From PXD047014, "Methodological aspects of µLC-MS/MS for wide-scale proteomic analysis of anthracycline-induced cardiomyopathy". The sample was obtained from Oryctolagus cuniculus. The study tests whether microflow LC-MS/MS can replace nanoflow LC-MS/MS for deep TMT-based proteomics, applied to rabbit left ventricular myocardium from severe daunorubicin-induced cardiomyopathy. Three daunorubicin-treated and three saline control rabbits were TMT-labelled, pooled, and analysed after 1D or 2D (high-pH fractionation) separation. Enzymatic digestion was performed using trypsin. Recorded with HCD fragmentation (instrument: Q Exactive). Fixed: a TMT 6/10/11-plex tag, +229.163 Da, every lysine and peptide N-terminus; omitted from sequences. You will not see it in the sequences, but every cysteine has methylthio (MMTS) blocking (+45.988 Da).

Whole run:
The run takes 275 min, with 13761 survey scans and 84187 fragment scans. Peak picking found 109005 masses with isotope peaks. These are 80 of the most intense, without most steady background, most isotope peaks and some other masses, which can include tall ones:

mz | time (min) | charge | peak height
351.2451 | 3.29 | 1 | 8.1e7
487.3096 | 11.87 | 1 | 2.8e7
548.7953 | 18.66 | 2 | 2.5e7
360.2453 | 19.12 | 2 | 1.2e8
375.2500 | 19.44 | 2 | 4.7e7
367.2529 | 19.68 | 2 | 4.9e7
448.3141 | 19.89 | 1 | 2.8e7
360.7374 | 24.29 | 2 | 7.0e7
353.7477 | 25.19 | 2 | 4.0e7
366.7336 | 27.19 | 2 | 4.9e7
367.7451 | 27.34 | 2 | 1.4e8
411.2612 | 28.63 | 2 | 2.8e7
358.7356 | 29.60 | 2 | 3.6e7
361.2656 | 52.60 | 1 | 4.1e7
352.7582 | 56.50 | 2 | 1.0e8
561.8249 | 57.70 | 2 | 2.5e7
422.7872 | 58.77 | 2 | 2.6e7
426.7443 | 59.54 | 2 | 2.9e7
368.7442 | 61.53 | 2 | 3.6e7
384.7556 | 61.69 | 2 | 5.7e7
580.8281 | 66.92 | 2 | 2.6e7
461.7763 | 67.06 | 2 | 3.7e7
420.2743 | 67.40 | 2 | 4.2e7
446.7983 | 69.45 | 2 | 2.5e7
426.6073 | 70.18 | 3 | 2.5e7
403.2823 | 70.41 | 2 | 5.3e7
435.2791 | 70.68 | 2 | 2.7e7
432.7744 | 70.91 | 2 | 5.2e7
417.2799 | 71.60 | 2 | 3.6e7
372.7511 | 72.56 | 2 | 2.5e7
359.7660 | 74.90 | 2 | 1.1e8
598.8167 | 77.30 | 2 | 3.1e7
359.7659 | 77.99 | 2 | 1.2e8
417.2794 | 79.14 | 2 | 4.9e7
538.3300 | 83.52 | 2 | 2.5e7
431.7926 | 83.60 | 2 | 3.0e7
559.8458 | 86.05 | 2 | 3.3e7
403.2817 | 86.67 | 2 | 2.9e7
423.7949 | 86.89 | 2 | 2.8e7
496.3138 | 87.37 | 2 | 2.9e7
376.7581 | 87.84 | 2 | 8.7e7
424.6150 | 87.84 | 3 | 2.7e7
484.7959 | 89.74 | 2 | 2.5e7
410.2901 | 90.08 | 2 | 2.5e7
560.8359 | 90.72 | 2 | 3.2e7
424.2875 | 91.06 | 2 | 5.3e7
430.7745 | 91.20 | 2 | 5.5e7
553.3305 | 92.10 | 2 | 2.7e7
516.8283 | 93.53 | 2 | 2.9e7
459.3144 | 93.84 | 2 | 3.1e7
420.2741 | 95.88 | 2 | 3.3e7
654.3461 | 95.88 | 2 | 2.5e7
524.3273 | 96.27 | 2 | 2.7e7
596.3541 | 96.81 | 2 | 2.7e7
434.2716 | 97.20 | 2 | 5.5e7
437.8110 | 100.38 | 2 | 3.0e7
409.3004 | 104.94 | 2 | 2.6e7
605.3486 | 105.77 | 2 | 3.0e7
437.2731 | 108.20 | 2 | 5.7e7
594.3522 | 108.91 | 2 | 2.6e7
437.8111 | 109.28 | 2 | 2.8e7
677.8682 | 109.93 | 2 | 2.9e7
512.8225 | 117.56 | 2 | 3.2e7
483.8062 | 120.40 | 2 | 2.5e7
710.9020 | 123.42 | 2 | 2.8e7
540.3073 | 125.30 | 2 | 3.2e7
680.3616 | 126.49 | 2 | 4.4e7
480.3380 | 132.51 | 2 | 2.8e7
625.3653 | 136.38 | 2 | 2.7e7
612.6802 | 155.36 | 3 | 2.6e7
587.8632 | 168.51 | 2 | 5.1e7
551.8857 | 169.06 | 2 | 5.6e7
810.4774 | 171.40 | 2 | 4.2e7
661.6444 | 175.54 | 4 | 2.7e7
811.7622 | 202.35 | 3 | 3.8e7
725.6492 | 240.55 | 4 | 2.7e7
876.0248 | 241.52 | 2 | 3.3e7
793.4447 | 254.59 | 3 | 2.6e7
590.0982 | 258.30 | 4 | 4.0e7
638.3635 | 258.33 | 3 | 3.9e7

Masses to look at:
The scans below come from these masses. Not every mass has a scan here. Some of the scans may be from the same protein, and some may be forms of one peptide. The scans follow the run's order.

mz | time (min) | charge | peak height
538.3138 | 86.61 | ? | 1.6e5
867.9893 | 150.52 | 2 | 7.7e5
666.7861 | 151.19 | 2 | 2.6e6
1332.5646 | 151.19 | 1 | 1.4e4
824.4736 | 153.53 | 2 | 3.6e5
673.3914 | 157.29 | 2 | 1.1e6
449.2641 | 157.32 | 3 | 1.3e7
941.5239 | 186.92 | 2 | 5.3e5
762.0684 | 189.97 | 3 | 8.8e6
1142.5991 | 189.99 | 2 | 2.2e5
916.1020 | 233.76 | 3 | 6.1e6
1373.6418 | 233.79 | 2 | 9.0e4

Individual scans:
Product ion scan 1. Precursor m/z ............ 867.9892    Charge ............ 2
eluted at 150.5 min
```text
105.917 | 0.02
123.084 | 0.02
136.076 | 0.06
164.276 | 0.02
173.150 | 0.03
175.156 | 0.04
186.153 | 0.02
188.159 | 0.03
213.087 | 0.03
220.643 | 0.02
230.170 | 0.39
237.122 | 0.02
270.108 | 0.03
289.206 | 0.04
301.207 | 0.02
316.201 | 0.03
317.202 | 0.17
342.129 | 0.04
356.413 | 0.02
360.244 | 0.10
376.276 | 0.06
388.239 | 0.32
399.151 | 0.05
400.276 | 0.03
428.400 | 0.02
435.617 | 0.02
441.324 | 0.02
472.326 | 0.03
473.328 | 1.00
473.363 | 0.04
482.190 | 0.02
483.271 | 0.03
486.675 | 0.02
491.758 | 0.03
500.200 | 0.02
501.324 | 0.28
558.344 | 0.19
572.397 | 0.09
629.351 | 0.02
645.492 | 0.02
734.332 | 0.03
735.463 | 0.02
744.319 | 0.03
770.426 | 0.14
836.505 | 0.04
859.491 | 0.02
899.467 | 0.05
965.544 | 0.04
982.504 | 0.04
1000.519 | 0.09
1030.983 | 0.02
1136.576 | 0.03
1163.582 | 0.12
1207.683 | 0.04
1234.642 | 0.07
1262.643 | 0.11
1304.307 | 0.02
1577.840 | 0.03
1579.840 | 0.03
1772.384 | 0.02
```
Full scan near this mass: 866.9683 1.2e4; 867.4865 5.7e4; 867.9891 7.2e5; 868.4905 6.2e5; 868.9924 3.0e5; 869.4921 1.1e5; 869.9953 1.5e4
Sequence: SALGPDETYVPK (near certain)
Protein: Albumin (ALB, P49065)
Fragment assignments: {"136.076": "imm. Y", "213.087": "internal-PD", "230.170": "whole tag", "270.108": "internal-GPD", "289.206": "a1", "317.202": "b1", "342.129": "internal-PDE", "360.244": "a2", "376.276": "y1", "388.239": "b2", "399.151": "internal-GPDE", "473.328": "y2", "483.271": "y6++", "501.324": "b3", "558.344": "b4", "572.397": "y3", "735.463": "y4", "770.426": "b6", "836.505": "y5", "899.467": "b7", "965.544": "y6", "982.504": "b8-H2O", "1000.519": "b8", "1163.582": "b9", "1234.642": "y9", "1262.643": "b10"}

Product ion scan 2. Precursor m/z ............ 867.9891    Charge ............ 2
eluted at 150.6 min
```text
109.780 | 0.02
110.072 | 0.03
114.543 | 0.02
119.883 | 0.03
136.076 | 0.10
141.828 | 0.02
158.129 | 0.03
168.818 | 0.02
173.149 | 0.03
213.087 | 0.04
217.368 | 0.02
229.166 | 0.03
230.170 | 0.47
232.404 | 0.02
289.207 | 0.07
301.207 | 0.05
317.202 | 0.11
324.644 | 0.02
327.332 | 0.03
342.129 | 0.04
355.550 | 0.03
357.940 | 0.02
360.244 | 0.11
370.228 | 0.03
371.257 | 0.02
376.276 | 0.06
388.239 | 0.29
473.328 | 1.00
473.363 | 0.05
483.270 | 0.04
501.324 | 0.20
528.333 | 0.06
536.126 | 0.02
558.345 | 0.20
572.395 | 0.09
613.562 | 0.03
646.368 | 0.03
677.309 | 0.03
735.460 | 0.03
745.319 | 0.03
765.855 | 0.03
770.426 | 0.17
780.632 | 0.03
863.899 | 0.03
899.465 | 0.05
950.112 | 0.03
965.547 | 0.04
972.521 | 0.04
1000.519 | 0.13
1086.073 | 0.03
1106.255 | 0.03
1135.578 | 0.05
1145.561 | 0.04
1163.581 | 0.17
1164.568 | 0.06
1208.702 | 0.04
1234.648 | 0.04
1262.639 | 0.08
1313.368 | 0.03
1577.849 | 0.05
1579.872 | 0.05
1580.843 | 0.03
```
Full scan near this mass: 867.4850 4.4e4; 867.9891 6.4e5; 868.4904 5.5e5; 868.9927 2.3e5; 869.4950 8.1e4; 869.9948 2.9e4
The same precursor as scan 1 and at about the same time. Recurring here: that scan's b9, b10, y1, y2, y3, y4, y6 and y9.
Sequence: SALGPDETYVPK (near certain)
Protein: Albumin (ALB, P49065)
Fragment assignments: {"136.076": "imm. Y", "213.087": "internal-PD", "230.170": "whole tag", "289.207": "a1", "317.202": "b1", "342.129": "internal-PDE", "360.244": "a2", "370.228": "b2-H2O", "376.276": "y1", "388.239": "b2", "473.328": "y2", "501.324": "b3", "558.345": "b4", "572.395": "y3", "735.460": "y4", "770.426": "b6", "899.465": "b7", "965.547": "y6", "972.521": "a8", "1000.519": "b8", "1135.578": "a9", "1145.561": "b9-H2O", "1163.581": "b9", "1234.648": "y9", "1262.639": "b10"}

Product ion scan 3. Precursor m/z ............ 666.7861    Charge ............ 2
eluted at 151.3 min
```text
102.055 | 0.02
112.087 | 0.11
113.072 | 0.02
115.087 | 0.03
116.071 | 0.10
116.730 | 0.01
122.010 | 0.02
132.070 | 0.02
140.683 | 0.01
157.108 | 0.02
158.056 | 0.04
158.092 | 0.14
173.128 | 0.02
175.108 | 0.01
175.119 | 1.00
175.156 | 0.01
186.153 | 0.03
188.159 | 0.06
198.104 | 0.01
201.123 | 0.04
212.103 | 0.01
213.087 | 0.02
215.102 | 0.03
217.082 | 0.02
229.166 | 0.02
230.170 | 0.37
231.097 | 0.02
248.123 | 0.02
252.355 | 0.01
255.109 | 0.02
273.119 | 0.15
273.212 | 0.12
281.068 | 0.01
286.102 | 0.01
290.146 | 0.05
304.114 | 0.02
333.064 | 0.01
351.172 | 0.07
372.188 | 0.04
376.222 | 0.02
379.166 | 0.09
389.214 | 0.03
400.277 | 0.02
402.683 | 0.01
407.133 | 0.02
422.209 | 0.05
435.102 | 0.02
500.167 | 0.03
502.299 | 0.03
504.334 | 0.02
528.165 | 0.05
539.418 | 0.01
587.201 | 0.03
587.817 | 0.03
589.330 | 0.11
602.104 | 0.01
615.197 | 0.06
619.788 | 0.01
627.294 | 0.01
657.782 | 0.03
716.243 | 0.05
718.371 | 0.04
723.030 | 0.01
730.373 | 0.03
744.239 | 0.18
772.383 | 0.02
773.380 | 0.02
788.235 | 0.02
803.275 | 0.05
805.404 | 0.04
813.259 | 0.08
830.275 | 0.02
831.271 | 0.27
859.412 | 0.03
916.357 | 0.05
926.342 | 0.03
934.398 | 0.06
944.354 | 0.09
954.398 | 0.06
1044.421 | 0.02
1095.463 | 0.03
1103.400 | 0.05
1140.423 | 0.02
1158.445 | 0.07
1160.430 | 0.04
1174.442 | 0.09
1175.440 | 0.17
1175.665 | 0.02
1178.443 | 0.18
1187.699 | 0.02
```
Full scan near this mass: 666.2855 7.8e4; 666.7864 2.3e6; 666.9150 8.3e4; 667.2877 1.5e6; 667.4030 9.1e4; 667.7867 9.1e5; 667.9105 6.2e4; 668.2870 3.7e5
Sequence: CCSESLVDR (near certain)
Protein: Albumin (ALB, P49065)
Fragment assignments: {"102.055": "imm. E", "112.087": "imm. R-NH3", "157.108": "y1-H2O", "158.092": "y1-NH3", "173.128": "internal-SL-CO", "175.119": "y1", "201.123": "internal-SL", "215.102": "internal-VD", "217.082": "internal-SE", "230.170": "whole tag", "273.119": "y2-NH3", "286.102": "internal-SES-H2O", "290.146": "y2", "304.114": "internal-SES", "351.172": "a1", "372.188": "y3-NH3", "379.166": "b1", "389.214": "y3", "500.167": "a2", "502.299": "y4", "528.165": "b2", "587.201": "a3", "589.330": "y5", "615.197": "b3", "657.782": "prec-H2O++", "716.243": "a4", "718.371": "y6", "744.239": "b4", "803.275": "a5", "805.404": "y7", "813.259": "b5-H2O", "831.271": "b5", "916.357": "a6", "926.342": "b6-H2O", "944.354": "b6", "954.398": "y8", "1158.445": "b8"}

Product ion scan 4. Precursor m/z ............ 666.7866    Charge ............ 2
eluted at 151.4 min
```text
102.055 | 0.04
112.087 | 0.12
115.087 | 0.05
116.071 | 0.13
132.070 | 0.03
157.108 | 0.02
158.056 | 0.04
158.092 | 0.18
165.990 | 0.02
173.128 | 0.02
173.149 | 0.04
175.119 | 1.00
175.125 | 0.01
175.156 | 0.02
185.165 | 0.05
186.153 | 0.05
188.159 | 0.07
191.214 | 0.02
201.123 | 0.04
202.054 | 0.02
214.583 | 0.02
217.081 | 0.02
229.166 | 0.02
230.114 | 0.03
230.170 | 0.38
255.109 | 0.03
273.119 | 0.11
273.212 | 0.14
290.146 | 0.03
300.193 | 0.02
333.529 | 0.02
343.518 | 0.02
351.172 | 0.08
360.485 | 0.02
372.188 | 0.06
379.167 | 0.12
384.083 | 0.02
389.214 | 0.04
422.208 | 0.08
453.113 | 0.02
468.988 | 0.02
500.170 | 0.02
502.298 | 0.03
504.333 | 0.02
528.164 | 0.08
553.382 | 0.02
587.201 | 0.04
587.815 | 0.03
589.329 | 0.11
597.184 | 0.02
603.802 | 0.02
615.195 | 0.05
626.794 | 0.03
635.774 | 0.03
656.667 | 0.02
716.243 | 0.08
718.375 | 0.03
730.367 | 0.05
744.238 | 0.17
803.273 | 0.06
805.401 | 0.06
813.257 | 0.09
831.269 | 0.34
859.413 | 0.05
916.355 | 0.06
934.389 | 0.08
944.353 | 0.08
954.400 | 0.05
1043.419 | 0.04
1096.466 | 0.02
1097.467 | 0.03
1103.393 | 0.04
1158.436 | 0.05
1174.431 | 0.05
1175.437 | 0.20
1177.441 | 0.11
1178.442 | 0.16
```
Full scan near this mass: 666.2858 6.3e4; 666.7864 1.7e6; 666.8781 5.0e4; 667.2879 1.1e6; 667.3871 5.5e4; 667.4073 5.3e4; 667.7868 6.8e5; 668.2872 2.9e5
The same precursor as scan 3 and at about the same time. Recurring here: scan 3's y1, y2, y3, y4, y5, y6, y7 and y8.
Sequence: CCSESLVDR (near certain)
Protein: Albumin (ALB, P49065)
Fragment assignments: {"102.055": "imm. E", "112.087": "imm. R-NH3", "157.108": "y1-H2O", "158.092": "y1-NH3", "173.128": "internal-SL-CO", "175.119": "y1", "201.123": "internal-SL", "217.081": "internal-SE", "230.170": "whole tag", "273.119": "y2-NH3", "290.146": "y2", "300.193": "internal-SLV", "351.172": "a1", "372.188": "y3-NH3", "379.167": "b1", "389.214": "y3", "453.113": "internal-CSES", "500.170": "a2", "502.298": "y4", "528.164": "b2", "587.201": "a3", "589.329": "y5", "597.184": "b3-H2O", "615.195": "b3", "716.243": "a4", "718.375": "y6", "744.238": "b4", "803.273": "a5", "805.401": "y7", "813.257": "b5-H2O", "831.269": "b5", "916.355": "a6", "944.353": "b6", "954.400": "y8", "1043.419": "b7"}

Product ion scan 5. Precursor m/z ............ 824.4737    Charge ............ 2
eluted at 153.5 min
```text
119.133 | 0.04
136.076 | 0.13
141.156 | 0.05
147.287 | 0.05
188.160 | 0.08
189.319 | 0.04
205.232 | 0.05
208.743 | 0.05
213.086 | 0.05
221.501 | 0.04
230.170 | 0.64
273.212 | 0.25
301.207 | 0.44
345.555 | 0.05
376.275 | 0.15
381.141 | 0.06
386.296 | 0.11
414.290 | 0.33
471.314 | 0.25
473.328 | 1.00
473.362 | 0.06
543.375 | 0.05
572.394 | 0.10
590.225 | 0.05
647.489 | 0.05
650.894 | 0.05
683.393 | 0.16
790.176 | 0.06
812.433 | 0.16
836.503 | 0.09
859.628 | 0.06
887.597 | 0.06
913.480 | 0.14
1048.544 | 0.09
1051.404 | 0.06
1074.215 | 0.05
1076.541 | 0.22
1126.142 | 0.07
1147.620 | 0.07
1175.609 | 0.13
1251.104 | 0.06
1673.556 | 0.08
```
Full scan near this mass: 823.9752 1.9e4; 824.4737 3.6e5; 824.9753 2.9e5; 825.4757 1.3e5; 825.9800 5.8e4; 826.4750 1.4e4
Against scan 2, this peptide measures about 87.03 Da lighter. The peaks in common include that scan's y1, y2 and y3. Shifted by that mass: scan 2's b2 to 301.207 (b1 here), b3 to 414.290 (b2 here), b4 to 471.314 (b3 here), b6 to 683.393 (b5 here), b7 to 812.433 (b6 here).
Sequence: ALGPDETYVPK (near certain)
Protein: Albumin (ALB, P49065)
Fragment assignments: {"136.076": "imm. Y", "213.086": "internal-PD", "230.170": "whole tag", "273.212": "a1", "301.207": "b1", "376.275": "y1", "386.296": "a2", "414.290": "b2", "471.314": "b3", "473.328": "y2", "572.394": "y3", "683.393": "b5", "812.433": "b6", "836.503": "y5", "913.480": "b7", "1048.544": "a8", "1076.541": "b8", "1147.620": "a9", "1175.609": "b9"}

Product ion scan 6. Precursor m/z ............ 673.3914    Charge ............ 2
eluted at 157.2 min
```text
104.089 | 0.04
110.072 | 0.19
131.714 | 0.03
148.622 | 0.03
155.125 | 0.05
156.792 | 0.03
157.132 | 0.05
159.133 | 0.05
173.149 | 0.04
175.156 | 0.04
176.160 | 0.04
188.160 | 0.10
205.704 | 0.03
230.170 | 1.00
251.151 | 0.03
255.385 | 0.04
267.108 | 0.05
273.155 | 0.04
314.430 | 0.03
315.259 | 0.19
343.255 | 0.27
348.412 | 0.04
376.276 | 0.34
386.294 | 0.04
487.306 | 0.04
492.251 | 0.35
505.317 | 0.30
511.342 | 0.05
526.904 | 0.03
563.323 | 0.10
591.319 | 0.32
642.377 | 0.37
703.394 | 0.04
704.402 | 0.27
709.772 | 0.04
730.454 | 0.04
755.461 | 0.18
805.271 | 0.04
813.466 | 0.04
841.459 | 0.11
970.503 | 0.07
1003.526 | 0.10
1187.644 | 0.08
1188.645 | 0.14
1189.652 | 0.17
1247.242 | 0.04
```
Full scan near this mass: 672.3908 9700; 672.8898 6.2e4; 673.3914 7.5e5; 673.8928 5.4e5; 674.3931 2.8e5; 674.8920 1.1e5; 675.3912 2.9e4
Sequence: LCVLHEK (near certain)
Protein: Albumin (ALB, P49065)
Fragment assignments: {"110.072": "imm. H", "230.170": "whole tag", "251.151": "internal-LH", "267.108": "internal-HE", "315.259": "a1", "343.255": "b1", "376.276": "y1", "487.306": "y2-H2O", "492.251": "b2", "505.317": "y2", "563.323": "a3", "591.319": "b3", "642.377": "y3", "704.402": "b4", "755.461": "y4", "813.466": "a5", "841.459": "b5", "970.503": "b6", "1003.526": "y6"}

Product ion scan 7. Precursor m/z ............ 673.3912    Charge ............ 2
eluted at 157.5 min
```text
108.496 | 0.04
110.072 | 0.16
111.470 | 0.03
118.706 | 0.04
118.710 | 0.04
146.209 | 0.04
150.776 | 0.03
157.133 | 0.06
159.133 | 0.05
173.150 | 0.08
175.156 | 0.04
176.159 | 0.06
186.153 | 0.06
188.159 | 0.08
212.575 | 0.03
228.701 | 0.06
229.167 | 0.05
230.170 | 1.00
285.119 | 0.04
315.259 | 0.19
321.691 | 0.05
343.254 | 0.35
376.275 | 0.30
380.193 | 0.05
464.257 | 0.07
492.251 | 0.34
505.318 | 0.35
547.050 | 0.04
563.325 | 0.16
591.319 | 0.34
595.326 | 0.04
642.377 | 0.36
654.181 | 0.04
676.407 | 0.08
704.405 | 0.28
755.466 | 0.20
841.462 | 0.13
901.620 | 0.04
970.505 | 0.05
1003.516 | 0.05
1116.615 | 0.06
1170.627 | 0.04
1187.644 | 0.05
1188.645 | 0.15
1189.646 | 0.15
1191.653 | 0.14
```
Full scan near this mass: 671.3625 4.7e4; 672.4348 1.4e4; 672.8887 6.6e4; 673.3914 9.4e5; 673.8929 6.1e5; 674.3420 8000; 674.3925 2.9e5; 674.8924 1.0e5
Same precursor as scan 6 and at about the same time. Shared peaks include that scan's b3, b4, b5, b6, y1, y2, y3 and y4.
Sequence: LCVLHEK (near certain)
Protein: Albumin (ALB, P49065)
Fragment assignments: {"110.072": "imm. H", "230.170": "whole tag", "315.259": "a1", "343.254": "b1", "376.275": "y1", "380.193": "internal-LHE", "464.257": "a2", "492.251": "b2", "505.318": "y2", "563.325": "a3", "591.319": "b3", "642.377": "y3", "676.407": "a4", "704.405": "b4", "755.466": "y4", "841.462": "b5", "970.505": "b6"}

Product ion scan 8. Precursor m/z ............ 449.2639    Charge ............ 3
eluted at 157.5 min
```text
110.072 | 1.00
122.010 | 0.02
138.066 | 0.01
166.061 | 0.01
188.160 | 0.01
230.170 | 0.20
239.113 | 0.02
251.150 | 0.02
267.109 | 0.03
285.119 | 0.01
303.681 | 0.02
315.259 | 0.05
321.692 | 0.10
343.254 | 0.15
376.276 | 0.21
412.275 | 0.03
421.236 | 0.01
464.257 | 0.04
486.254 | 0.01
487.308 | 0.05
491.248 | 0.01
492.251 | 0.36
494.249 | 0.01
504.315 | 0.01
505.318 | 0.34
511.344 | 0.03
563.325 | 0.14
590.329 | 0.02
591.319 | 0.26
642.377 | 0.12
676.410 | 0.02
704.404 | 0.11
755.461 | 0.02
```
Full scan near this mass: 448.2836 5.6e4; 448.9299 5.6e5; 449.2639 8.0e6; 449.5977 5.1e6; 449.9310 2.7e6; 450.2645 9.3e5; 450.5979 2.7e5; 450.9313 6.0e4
The same neutral mass as scan 6, in a different charge state and at about the same time. Recurring here: scan 6's b1, b2, b3, b4, y1, y2, y3 and y4.
Sequence: LCVLHEK (near certain)
Protein: Albumin (ALB, P49065)
Fragment assignments: {"110.072": "imm. H", "230.170": "whole tag", "239.113": "internal-HE-CO", "251.150": "internal-LH", "267.109": "internal-HE", "315.259": "a1", "321.692": "y3++", "343.254": "b1", "376.276": "y1", "421.236": "b5++", "464.257": "a2", "487.308": "y2-H2O", "492.251": "b2", "505.318": "y2", "563.325": "a3", "591.319": "b3", "642.377": "y3", "676.410": "a4", "704.404": "b4", "755.461": "y4"}

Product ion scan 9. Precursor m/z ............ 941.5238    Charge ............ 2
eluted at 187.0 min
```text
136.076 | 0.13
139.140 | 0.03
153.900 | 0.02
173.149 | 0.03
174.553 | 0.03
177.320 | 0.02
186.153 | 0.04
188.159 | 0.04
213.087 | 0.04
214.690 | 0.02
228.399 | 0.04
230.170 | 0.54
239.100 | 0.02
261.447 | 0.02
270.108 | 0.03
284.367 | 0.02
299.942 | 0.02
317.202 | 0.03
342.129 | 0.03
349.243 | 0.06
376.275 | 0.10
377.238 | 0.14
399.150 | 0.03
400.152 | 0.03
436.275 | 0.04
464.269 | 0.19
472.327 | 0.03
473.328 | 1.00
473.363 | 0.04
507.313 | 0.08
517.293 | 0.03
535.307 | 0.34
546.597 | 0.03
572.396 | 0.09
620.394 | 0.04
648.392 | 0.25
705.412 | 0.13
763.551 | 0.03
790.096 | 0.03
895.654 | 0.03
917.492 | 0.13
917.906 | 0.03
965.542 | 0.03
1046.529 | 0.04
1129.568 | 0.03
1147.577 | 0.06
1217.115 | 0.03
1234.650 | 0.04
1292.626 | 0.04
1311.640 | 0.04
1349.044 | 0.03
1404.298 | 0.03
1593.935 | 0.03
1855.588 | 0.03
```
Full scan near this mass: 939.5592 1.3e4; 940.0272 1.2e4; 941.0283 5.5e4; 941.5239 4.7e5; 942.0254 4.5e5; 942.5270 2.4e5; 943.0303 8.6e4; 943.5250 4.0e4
Compared with scan 1, the neutral mass is about 147.07 Da heavier. Recurring here: scan 1's y1, y2, y3, y6 and y9. Shifted by that mass: that scan's b1 to 464.269 (b2 here), b2 to 535.307 (b3 here), b3 to 648.392 (b4 here), b4 to 705.412 (b5 here), b6 to 917.492 (b7 here).
Sequence: FSALGPDETYVPK (near certain)
Protein: Albumin (ALB, P49065)
Fragment assignments: {"136.076": "imm. Y", "213.087": "internal-PD", "230.170": "whole tag", "270.108": "internal-GPD", "342.129": "internal-PDE", "349.243": "a1", "376.275": "y1", "377.238": "b1", "399.150": "internal-GPDE", "436.275": "a2", "464.269": "b2", "473.328": "y2", "507.313": "a3", "517.293": "b3-H2O", "535.307": "b3", "572.396": "y3", "620.394": "a4", "648.392": "b4", "705.412": "b5", "917.492": "b7", "965.542": "y6", "1046.529": "b8", "1129.568": "b9-H2O", "1147.577": "b9", "1234.650": "y9", "1292.626": "b10-H2O"}

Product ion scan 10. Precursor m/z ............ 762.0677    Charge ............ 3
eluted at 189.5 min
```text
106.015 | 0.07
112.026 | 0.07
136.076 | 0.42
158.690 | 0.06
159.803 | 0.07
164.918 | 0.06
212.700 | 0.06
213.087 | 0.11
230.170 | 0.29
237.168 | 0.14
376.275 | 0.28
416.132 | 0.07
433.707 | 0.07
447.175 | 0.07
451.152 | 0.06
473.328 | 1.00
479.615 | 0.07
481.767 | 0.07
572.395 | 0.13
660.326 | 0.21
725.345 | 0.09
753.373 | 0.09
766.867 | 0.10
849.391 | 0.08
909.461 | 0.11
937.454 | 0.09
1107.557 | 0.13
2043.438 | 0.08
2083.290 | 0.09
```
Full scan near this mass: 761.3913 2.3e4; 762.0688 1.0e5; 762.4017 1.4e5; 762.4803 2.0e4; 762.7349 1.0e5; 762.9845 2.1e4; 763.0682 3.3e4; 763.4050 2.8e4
Against scan 9, this peptide measures about 402.15 Da heavier. Shared peaks include scan 9's y1, y2 and y3. Shifted by that mass: that scan's b3 to 937.454 (b6 here), b5 to 1107.557 (b8 here).
Sequence: RPCFSALGPDETYVPK (very likely)
Protein: Albumin (ALB, P49065)
Fragment assignments: {"136.076": "imm. Y", "213.087": "internal-PD", "230.170": "whole tag", "237.168": "y2++", "376.275": "y1", "433.707": "b5++", "473.328": "y2", "572.395": "y3", "660.326": "b10++", "849.391": "b5-NH3", "909.461": "a6", "937.454": "b6", "1107.557": "b8"}

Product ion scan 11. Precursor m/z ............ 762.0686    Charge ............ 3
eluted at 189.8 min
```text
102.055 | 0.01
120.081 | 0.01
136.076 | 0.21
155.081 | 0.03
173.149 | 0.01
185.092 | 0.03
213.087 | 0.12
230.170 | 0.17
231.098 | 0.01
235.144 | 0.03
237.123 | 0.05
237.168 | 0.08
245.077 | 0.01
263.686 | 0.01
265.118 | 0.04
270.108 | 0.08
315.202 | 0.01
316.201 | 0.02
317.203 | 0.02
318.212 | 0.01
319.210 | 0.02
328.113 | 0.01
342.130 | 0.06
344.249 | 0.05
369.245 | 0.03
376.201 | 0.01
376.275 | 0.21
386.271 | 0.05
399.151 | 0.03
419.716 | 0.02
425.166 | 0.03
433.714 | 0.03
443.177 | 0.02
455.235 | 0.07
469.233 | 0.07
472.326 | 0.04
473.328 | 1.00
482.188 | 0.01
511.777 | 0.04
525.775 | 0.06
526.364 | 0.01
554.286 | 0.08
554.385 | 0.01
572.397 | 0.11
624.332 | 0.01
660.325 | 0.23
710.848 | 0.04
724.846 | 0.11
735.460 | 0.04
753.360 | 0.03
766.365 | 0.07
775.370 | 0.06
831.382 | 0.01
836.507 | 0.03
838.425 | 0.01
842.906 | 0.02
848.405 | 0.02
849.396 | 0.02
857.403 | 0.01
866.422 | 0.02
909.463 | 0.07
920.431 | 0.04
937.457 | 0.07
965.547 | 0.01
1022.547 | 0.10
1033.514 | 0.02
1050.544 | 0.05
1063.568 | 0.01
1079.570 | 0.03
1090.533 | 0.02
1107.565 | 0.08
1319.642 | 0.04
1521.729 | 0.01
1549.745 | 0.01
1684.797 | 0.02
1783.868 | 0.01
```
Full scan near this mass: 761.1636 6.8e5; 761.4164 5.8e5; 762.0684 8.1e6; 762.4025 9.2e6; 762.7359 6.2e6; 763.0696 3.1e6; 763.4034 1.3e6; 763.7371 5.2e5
Same precursor as scan 10 and at about the same time. Recurring here: that scan's b5++, b6, b8, b10++, y1, y2, y2++ and y3.
Sequence: RPCFSALGPDETYVPK (near certain)
Protein: Albumin (ALB, P49065)
Fragment assignments: {"102.055": "imm. E", "120.081": "imm. F", "136.076": "imm. Y", "155.081": "internal-GP", "185.092": "internal-PD-CO", "213.087": "internal-PD", "230.170": "whole tag", "231.098": "internal-ET", "237.123": "internal-TY-CO", "237.168": "y2++", "245.077": "internal-DE", "265.118": "internal-TY", "270.108": "internal-GPD", "342.130": "internal-PDE", "376.275": "y1", "386.271": "b1", "399.151": "internal-GPDE", "433.714": "b5++", "443.177": "internal-PDET", "469.233": "b6++", "473.328": "y2", "525.775": "b7++", "554.286": "b8++", "554.385": "y3-H2O", "572.397": "y3", "660.325": "b10++", "724.846": "b11++", "735.460": "y4", "766.365": "b12-H2O++", "775.370": "b12++", "836.507": "y5", "838.425": "a5", "848.405": "b5-H2O", "849.396": "b5-NH3", "866.422": "b5", "909.463": "a6", "920.431": "b6-NH3", "937.457": "b6", "965.547": "y6", "1022.547": "a7", "1033.514": "b7-NH3", "1050.544": "b7", "1079.570": "a8", "1090.533": "b8-NH3", "1107.565": "b8", "1319.642": "b10", "1521.729": "a12", "1549.745": "b12", "1783.868": "y14-H2O"}

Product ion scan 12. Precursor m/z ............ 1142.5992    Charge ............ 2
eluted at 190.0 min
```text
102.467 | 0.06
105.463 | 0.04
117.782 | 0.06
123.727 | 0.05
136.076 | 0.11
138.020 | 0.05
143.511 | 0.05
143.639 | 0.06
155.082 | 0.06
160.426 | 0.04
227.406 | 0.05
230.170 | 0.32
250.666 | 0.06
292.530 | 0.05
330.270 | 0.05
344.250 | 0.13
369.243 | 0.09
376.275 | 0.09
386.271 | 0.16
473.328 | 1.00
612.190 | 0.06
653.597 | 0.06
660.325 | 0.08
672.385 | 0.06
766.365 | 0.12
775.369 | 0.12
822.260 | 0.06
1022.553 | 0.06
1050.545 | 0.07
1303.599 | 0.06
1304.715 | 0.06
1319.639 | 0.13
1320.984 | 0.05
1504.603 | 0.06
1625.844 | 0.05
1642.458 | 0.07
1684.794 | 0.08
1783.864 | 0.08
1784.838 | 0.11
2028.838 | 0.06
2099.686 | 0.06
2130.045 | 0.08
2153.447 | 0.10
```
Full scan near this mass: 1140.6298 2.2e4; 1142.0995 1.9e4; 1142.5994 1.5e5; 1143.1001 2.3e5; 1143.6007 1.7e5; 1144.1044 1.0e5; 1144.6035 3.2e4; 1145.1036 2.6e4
The same neutral mass as scan 11, at another charge and at about the same time. The peaks in common include scan 11's b1, b7, b10, b10++, b12++, y1 and y2.
Sequence: RPCFSALGPDETYVPK (very likely)
Protein: Albumin (ALB, P49065)
Fragment assignments: {"136.076": "imm. Y", "155.082": "internal-GP", "230.170": "whole tag", "376.275": "y1", "386.271": "b1", "473.328": "y2", "660.325": "b10++", "766.365": "b12-H2O++", "775.369": "b12++", "1022.553": "a7", "1050.545": "b7", "1319.639": "b10", "1783.864": "y14-H2O", "1784.838": "y14-NH3"}

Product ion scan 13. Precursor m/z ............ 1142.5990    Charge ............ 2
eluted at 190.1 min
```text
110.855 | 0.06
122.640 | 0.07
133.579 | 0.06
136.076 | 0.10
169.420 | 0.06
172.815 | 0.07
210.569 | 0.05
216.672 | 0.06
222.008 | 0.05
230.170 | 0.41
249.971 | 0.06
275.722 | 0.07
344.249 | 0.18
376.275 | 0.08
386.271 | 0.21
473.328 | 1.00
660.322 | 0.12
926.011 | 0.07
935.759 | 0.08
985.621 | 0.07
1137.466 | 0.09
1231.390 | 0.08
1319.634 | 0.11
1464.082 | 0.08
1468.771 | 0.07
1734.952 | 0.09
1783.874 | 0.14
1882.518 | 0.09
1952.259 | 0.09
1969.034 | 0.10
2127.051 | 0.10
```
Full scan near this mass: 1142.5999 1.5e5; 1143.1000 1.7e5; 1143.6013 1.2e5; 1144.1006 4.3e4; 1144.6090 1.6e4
Same precursor as scan 12 and at about the same time. Recurring here: scan 12's b1, b10, b10++, y1 and y2.
Sequence: RPCFSALGPDETYVPK (very likely)
Protein: Albumin (ALB, P49065)
Fragment assignments: {"136.076": "imm. Y", "230.170": "whole tag", "376.275": "y1", "386.271": "b1", "473.328": "y2", "660.322": "b10++", "1319.634": "b10", "1783.874": "y14-H2O"}

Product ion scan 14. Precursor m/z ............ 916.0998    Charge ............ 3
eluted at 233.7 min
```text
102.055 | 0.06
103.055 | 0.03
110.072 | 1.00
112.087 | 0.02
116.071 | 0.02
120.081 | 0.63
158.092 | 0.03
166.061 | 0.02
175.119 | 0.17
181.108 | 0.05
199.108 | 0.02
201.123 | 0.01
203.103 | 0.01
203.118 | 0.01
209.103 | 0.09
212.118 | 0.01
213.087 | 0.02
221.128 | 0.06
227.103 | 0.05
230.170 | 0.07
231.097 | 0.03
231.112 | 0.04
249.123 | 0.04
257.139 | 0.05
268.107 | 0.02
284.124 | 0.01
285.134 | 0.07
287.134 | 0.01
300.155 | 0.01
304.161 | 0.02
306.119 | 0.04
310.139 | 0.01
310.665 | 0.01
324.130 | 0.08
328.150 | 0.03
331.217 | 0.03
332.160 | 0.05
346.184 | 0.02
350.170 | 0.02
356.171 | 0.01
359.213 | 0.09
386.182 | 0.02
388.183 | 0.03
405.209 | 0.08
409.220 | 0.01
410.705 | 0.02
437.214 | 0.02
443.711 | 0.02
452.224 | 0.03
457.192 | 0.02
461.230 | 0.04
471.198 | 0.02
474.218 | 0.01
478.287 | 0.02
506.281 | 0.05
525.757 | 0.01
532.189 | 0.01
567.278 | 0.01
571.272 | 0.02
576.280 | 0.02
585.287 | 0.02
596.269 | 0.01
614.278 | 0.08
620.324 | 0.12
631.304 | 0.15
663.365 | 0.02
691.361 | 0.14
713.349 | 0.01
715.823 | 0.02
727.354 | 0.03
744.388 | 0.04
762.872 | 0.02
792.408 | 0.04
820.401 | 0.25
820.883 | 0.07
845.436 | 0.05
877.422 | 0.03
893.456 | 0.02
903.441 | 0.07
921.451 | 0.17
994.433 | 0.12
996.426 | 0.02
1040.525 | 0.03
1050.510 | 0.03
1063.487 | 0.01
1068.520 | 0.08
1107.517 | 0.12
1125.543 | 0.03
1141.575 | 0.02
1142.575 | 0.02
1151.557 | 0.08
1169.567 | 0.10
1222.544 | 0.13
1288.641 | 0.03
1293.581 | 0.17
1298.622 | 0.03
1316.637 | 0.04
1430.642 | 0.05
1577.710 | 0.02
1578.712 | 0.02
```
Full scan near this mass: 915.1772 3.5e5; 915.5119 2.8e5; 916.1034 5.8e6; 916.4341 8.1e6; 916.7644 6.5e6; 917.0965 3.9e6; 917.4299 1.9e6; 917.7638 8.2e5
Sequence: EFNAETFTFHADICTLPETER (near certain)
Protein: Albumin (ALB, P49065)
Fragment assignments: {"102.055": "imm. E", "110.072": "imm. H", "112.087": "imm. R-NH3", "120.081": "imm. F", "158.092": "y1-NH3", "175.119": "y1", "181.108": "internal-HA-CO", "199.108": "internal-PE-CO", "203.103": "internal-ET-CO", "209.103": "internal-HA", "213.087": "internal-ET-H2O", "221.128": "internal-TF-CO", "227.103": "internal-PE", "230.170": "whole tag", "231.097": "internal-ET", "231.112": "internal-TF-H2O", "249.123": "internal-TF", "257.139": "internal-FH-CO", "285.134": "internal-FH", "287.134": "y2-NH3", "300.155": "internal-ADI", "304.161": "y2", "310.139": "internal-PET-H2O", "324.130": "internal-HAD", "328.150": "internal-PET", "331.217": "a1", "332.160": "internal-TFT-H2O", "350.170": "internal-TFT", "356.171": "internal-FHA", "359.213": "b1", "386.182": "internal-TFH", "388.183": "y3-NH3", "405.209": "y3", "437.214": "internal-HADI", "457.192": "internal-PETE", "471.198": "internal-FHAD", "478.287": "a2", "506.281": "b2", "614.278": "y5-NH3", "620.324": "b3", "631.304": "y5", "663.365": "a4", "691.361": "b4", "715.823": "y12++", "727.354": "b10++", "744.388": "y6", "762.872": "b11++", "792.408": "a5", "820.401": "b5", "845.436": "y7", "893.456": "a6", "903.441": "b6-H2O", "921.451": "b6", "994.433": "y8", "1040.525": "a7", "1050.510": "b7-H2O", "1068.520": "b7", "1107.517": "y9", "1141.575": "a8", "1142.575": "a8 iso1", "1151.557": "b8-H2O", "1169.567": "b8", "1222.544": "y10", "1288.641": "a9", "1293.581": "y11", "1298.622": "b9-H2O", "1316.637": "b9", "1430.642": "y12", "1577.710": "y13", "1578.712": "y13 iso1"}

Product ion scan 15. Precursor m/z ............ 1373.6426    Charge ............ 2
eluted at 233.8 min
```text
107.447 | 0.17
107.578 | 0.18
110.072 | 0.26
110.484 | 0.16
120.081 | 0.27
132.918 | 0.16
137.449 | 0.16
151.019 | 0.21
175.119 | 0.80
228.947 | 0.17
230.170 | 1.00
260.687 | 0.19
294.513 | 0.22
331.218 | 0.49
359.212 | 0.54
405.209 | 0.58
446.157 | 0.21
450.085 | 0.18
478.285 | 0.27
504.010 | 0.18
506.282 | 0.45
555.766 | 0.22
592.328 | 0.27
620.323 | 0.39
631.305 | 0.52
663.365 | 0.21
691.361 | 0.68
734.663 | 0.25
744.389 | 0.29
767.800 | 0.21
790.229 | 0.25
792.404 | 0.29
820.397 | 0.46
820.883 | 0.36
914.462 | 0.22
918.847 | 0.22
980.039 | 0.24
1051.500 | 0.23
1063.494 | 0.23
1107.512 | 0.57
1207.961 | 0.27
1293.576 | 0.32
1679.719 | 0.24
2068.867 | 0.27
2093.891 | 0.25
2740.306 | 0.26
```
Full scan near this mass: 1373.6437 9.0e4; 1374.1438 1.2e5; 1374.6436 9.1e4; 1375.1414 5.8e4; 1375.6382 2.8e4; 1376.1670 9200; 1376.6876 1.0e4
Same neutral mass as scan 14, in a different charge state and at about the same time. The peaks in common include that scan's b4, b5, y1, y3, y5, y6, y9 and y11.
Sequence: EFNAETFTFHADICTLPETER (near certain)
Protein: Albumin (ALB, P49065)
Fragment assignments: {"110.072": "imm. H", "120.081": "imm. F", "175.119": "y1", "230.170": "whole tag", "331.218": "a1", "359.212": "b1", "405.209": "y3", "478.285": "a2", "506.282": "b2", "592.328": "a3", "620.323": "b3", "631.305": "y5", "663.365": "a4", "691.361": "b4", "744.389": "y6", "792.404": "a5", "820.397": "b5", "1051.500": "b7-NH3", "1107.512": "y9", "1293.576": "y11"}

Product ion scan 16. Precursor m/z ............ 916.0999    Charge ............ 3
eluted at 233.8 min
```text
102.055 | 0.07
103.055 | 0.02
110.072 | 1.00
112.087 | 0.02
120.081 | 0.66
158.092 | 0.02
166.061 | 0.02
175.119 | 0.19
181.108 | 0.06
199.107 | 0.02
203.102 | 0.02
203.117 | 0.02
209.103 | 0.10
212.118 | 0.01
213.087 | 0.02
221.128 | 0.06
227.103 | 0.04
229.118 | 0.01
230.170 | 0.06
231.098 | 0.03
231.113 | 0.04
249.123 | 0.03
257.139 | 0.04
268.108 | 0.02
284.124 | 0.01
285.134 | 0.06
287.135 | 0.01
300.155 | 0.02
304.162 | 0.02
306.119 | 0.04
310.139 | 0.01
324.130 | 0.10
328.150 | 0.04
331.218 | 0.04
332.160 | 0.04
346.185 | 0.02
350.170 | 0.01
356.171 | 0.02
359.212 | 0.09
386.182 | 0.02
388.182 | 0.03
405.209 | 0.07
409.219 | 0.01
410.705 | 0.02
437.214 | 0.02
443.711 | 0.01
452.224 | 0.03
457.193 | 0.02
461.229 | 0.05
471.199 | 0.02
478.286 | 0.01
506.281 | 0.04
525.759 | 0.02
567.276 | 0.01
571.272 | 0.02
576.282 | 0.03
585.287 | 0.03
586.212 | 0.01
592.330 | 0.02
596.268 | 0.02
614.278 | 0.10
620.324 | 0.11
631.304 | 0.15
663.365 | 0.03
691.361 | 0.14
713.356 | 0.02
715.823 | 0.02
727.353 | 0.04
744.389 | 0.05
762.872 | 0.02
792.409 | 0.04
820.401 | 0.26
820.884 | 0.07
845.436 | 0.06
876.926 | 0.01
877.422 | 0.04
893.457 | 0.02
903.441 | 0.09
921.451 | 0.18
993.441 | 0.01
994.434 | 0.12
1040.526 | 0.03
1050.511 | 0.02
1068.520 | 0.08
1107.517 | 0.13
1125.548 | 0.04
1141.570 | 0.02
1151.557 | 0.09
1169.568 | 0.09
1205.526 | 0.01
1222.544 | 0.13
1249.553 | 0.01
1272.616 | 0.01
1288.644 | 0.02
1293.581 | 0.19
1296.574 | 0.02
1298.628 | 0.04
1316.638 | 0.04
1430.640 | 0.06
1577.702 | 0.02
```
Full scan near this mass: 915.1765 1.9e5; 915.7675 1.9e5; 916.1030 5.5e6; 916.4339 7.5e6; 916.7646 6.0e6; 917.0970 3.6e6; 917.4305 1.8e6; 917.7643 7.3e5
Same precursor as scan 14 and at about the same time. Shared peaks include that scan's y7, y8, y9, y10, y11, y12, y12++ and y13.
Sequence: EFNAETFTFHADICTLPETER (near certain)
Protein: Albumin (ALB, P49065)
Fragment assignments: {"102.055": "imm. E", "110.072": "imm. H", "112.087": "imm. R-NH3", "120.081": "imm. F", "158.092": "y1-NH3", "175.119": "y1", "181.108": "internal-HA-CO", "199.107": "internal-PE-CO", "203.102": "internal-ET-CO", "209.103": "internal-HA", "213.087": "internal-ET-H2O", "221.128": "internal-TF-CO", "227.103": "internal-PE", "229.118": "internal-DI", "230.170": "whole tag", "231.098": "internal-ET", "231.113": "internal-TF-H2O", "249.123": "internal-TF", "257.139": "internal-FH-CO", "285.134": "internal-FH", "287.135": "y2-NH3", "300.155": "internal-ADI", "304.162": "y2", "310.139": "internal-PET-H2O", "324.130": "internal-HAD", "328.150": "internal-PET", "331.218": "a1", "332.160": "internal-TFT-H2O", "350.170": "internal-TFT", "356.171": "internal-FHA", "359.212": "b1", "386.182": "internal-TFH", "388.182": "y3-NH3", "405.209": "y3", "437.214": "internal-HADI", "457.193": "internal-PETE", "471.199": "internal-FHAD", "478.286": "a2", "506.281": "b2", "592.330": "a3", "614.278": "y5-NH3", "620.324": "b3", "631.304": "y5", "663.365": "a4", "691.361": "b4", "715.823": "y12++", "727.353": "b10++", "744.389": "y6", "762.872": "b11++", "792.409": "a5", "820.401": "b5", "845.436": "y7", "876.926": "b13++", "893.457": "a6", "903.441": "b6-H2O", "921.451": "b6", "993.441": "b15-NH3++", "994.434": "y8", "1040.526": "a7", "1050.511": "b7-H2O", "1068.520": "b7", "1107.517": "y9", "1141.570": "a8", "1151.557": "b8-H2O", "1169.568": "b8", "1205.526": "y10-NH3", "1222.544": "y10", "1288.644": "a9", "1293.581": "y11", "1298.628": "b9-H2O", "1316.638": "b9", "1430.640": "y12", "1577.702": "y13"}

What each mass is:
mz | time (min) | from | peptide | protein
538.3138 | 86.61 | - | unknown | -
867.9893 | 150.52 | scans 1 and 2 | SALGPDETYVPK | ALB
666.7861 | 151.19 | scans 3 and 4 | CCSESLVDR | ALB
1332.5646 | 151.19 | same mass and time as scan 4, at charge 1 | CCSESLVDR | ALB
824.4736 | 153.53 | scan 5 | ALGPDETYVPK | ALB
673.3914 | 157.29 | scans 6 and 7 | LCVLHEK | ALB
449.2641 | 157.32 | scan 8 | LCVLHEK | ALB
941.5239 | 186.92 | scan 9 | FSALGPDETYVPK | ALB
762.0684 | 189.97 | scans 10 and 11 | RPCFSALGPDETYVPK | ALB
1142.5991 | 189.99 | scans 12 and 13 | RPCFSALGPDETYVPK | ALB
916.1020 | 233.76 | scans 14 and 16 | EFNAETFTFHADICTLPETER | ALB
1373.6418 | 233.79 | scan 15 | EFNAETFTFHADICTLPETER | ALB

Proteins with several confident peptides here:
- Scans 1, 2, 3, 4, 5, 6, 7, 8, 9, 10, 11, 12, 13, 14, 15 and 16: 7 peptides of Albumin (ALB, P49065). These scans cover residues 484-490 and 500-545 of its 608 residues.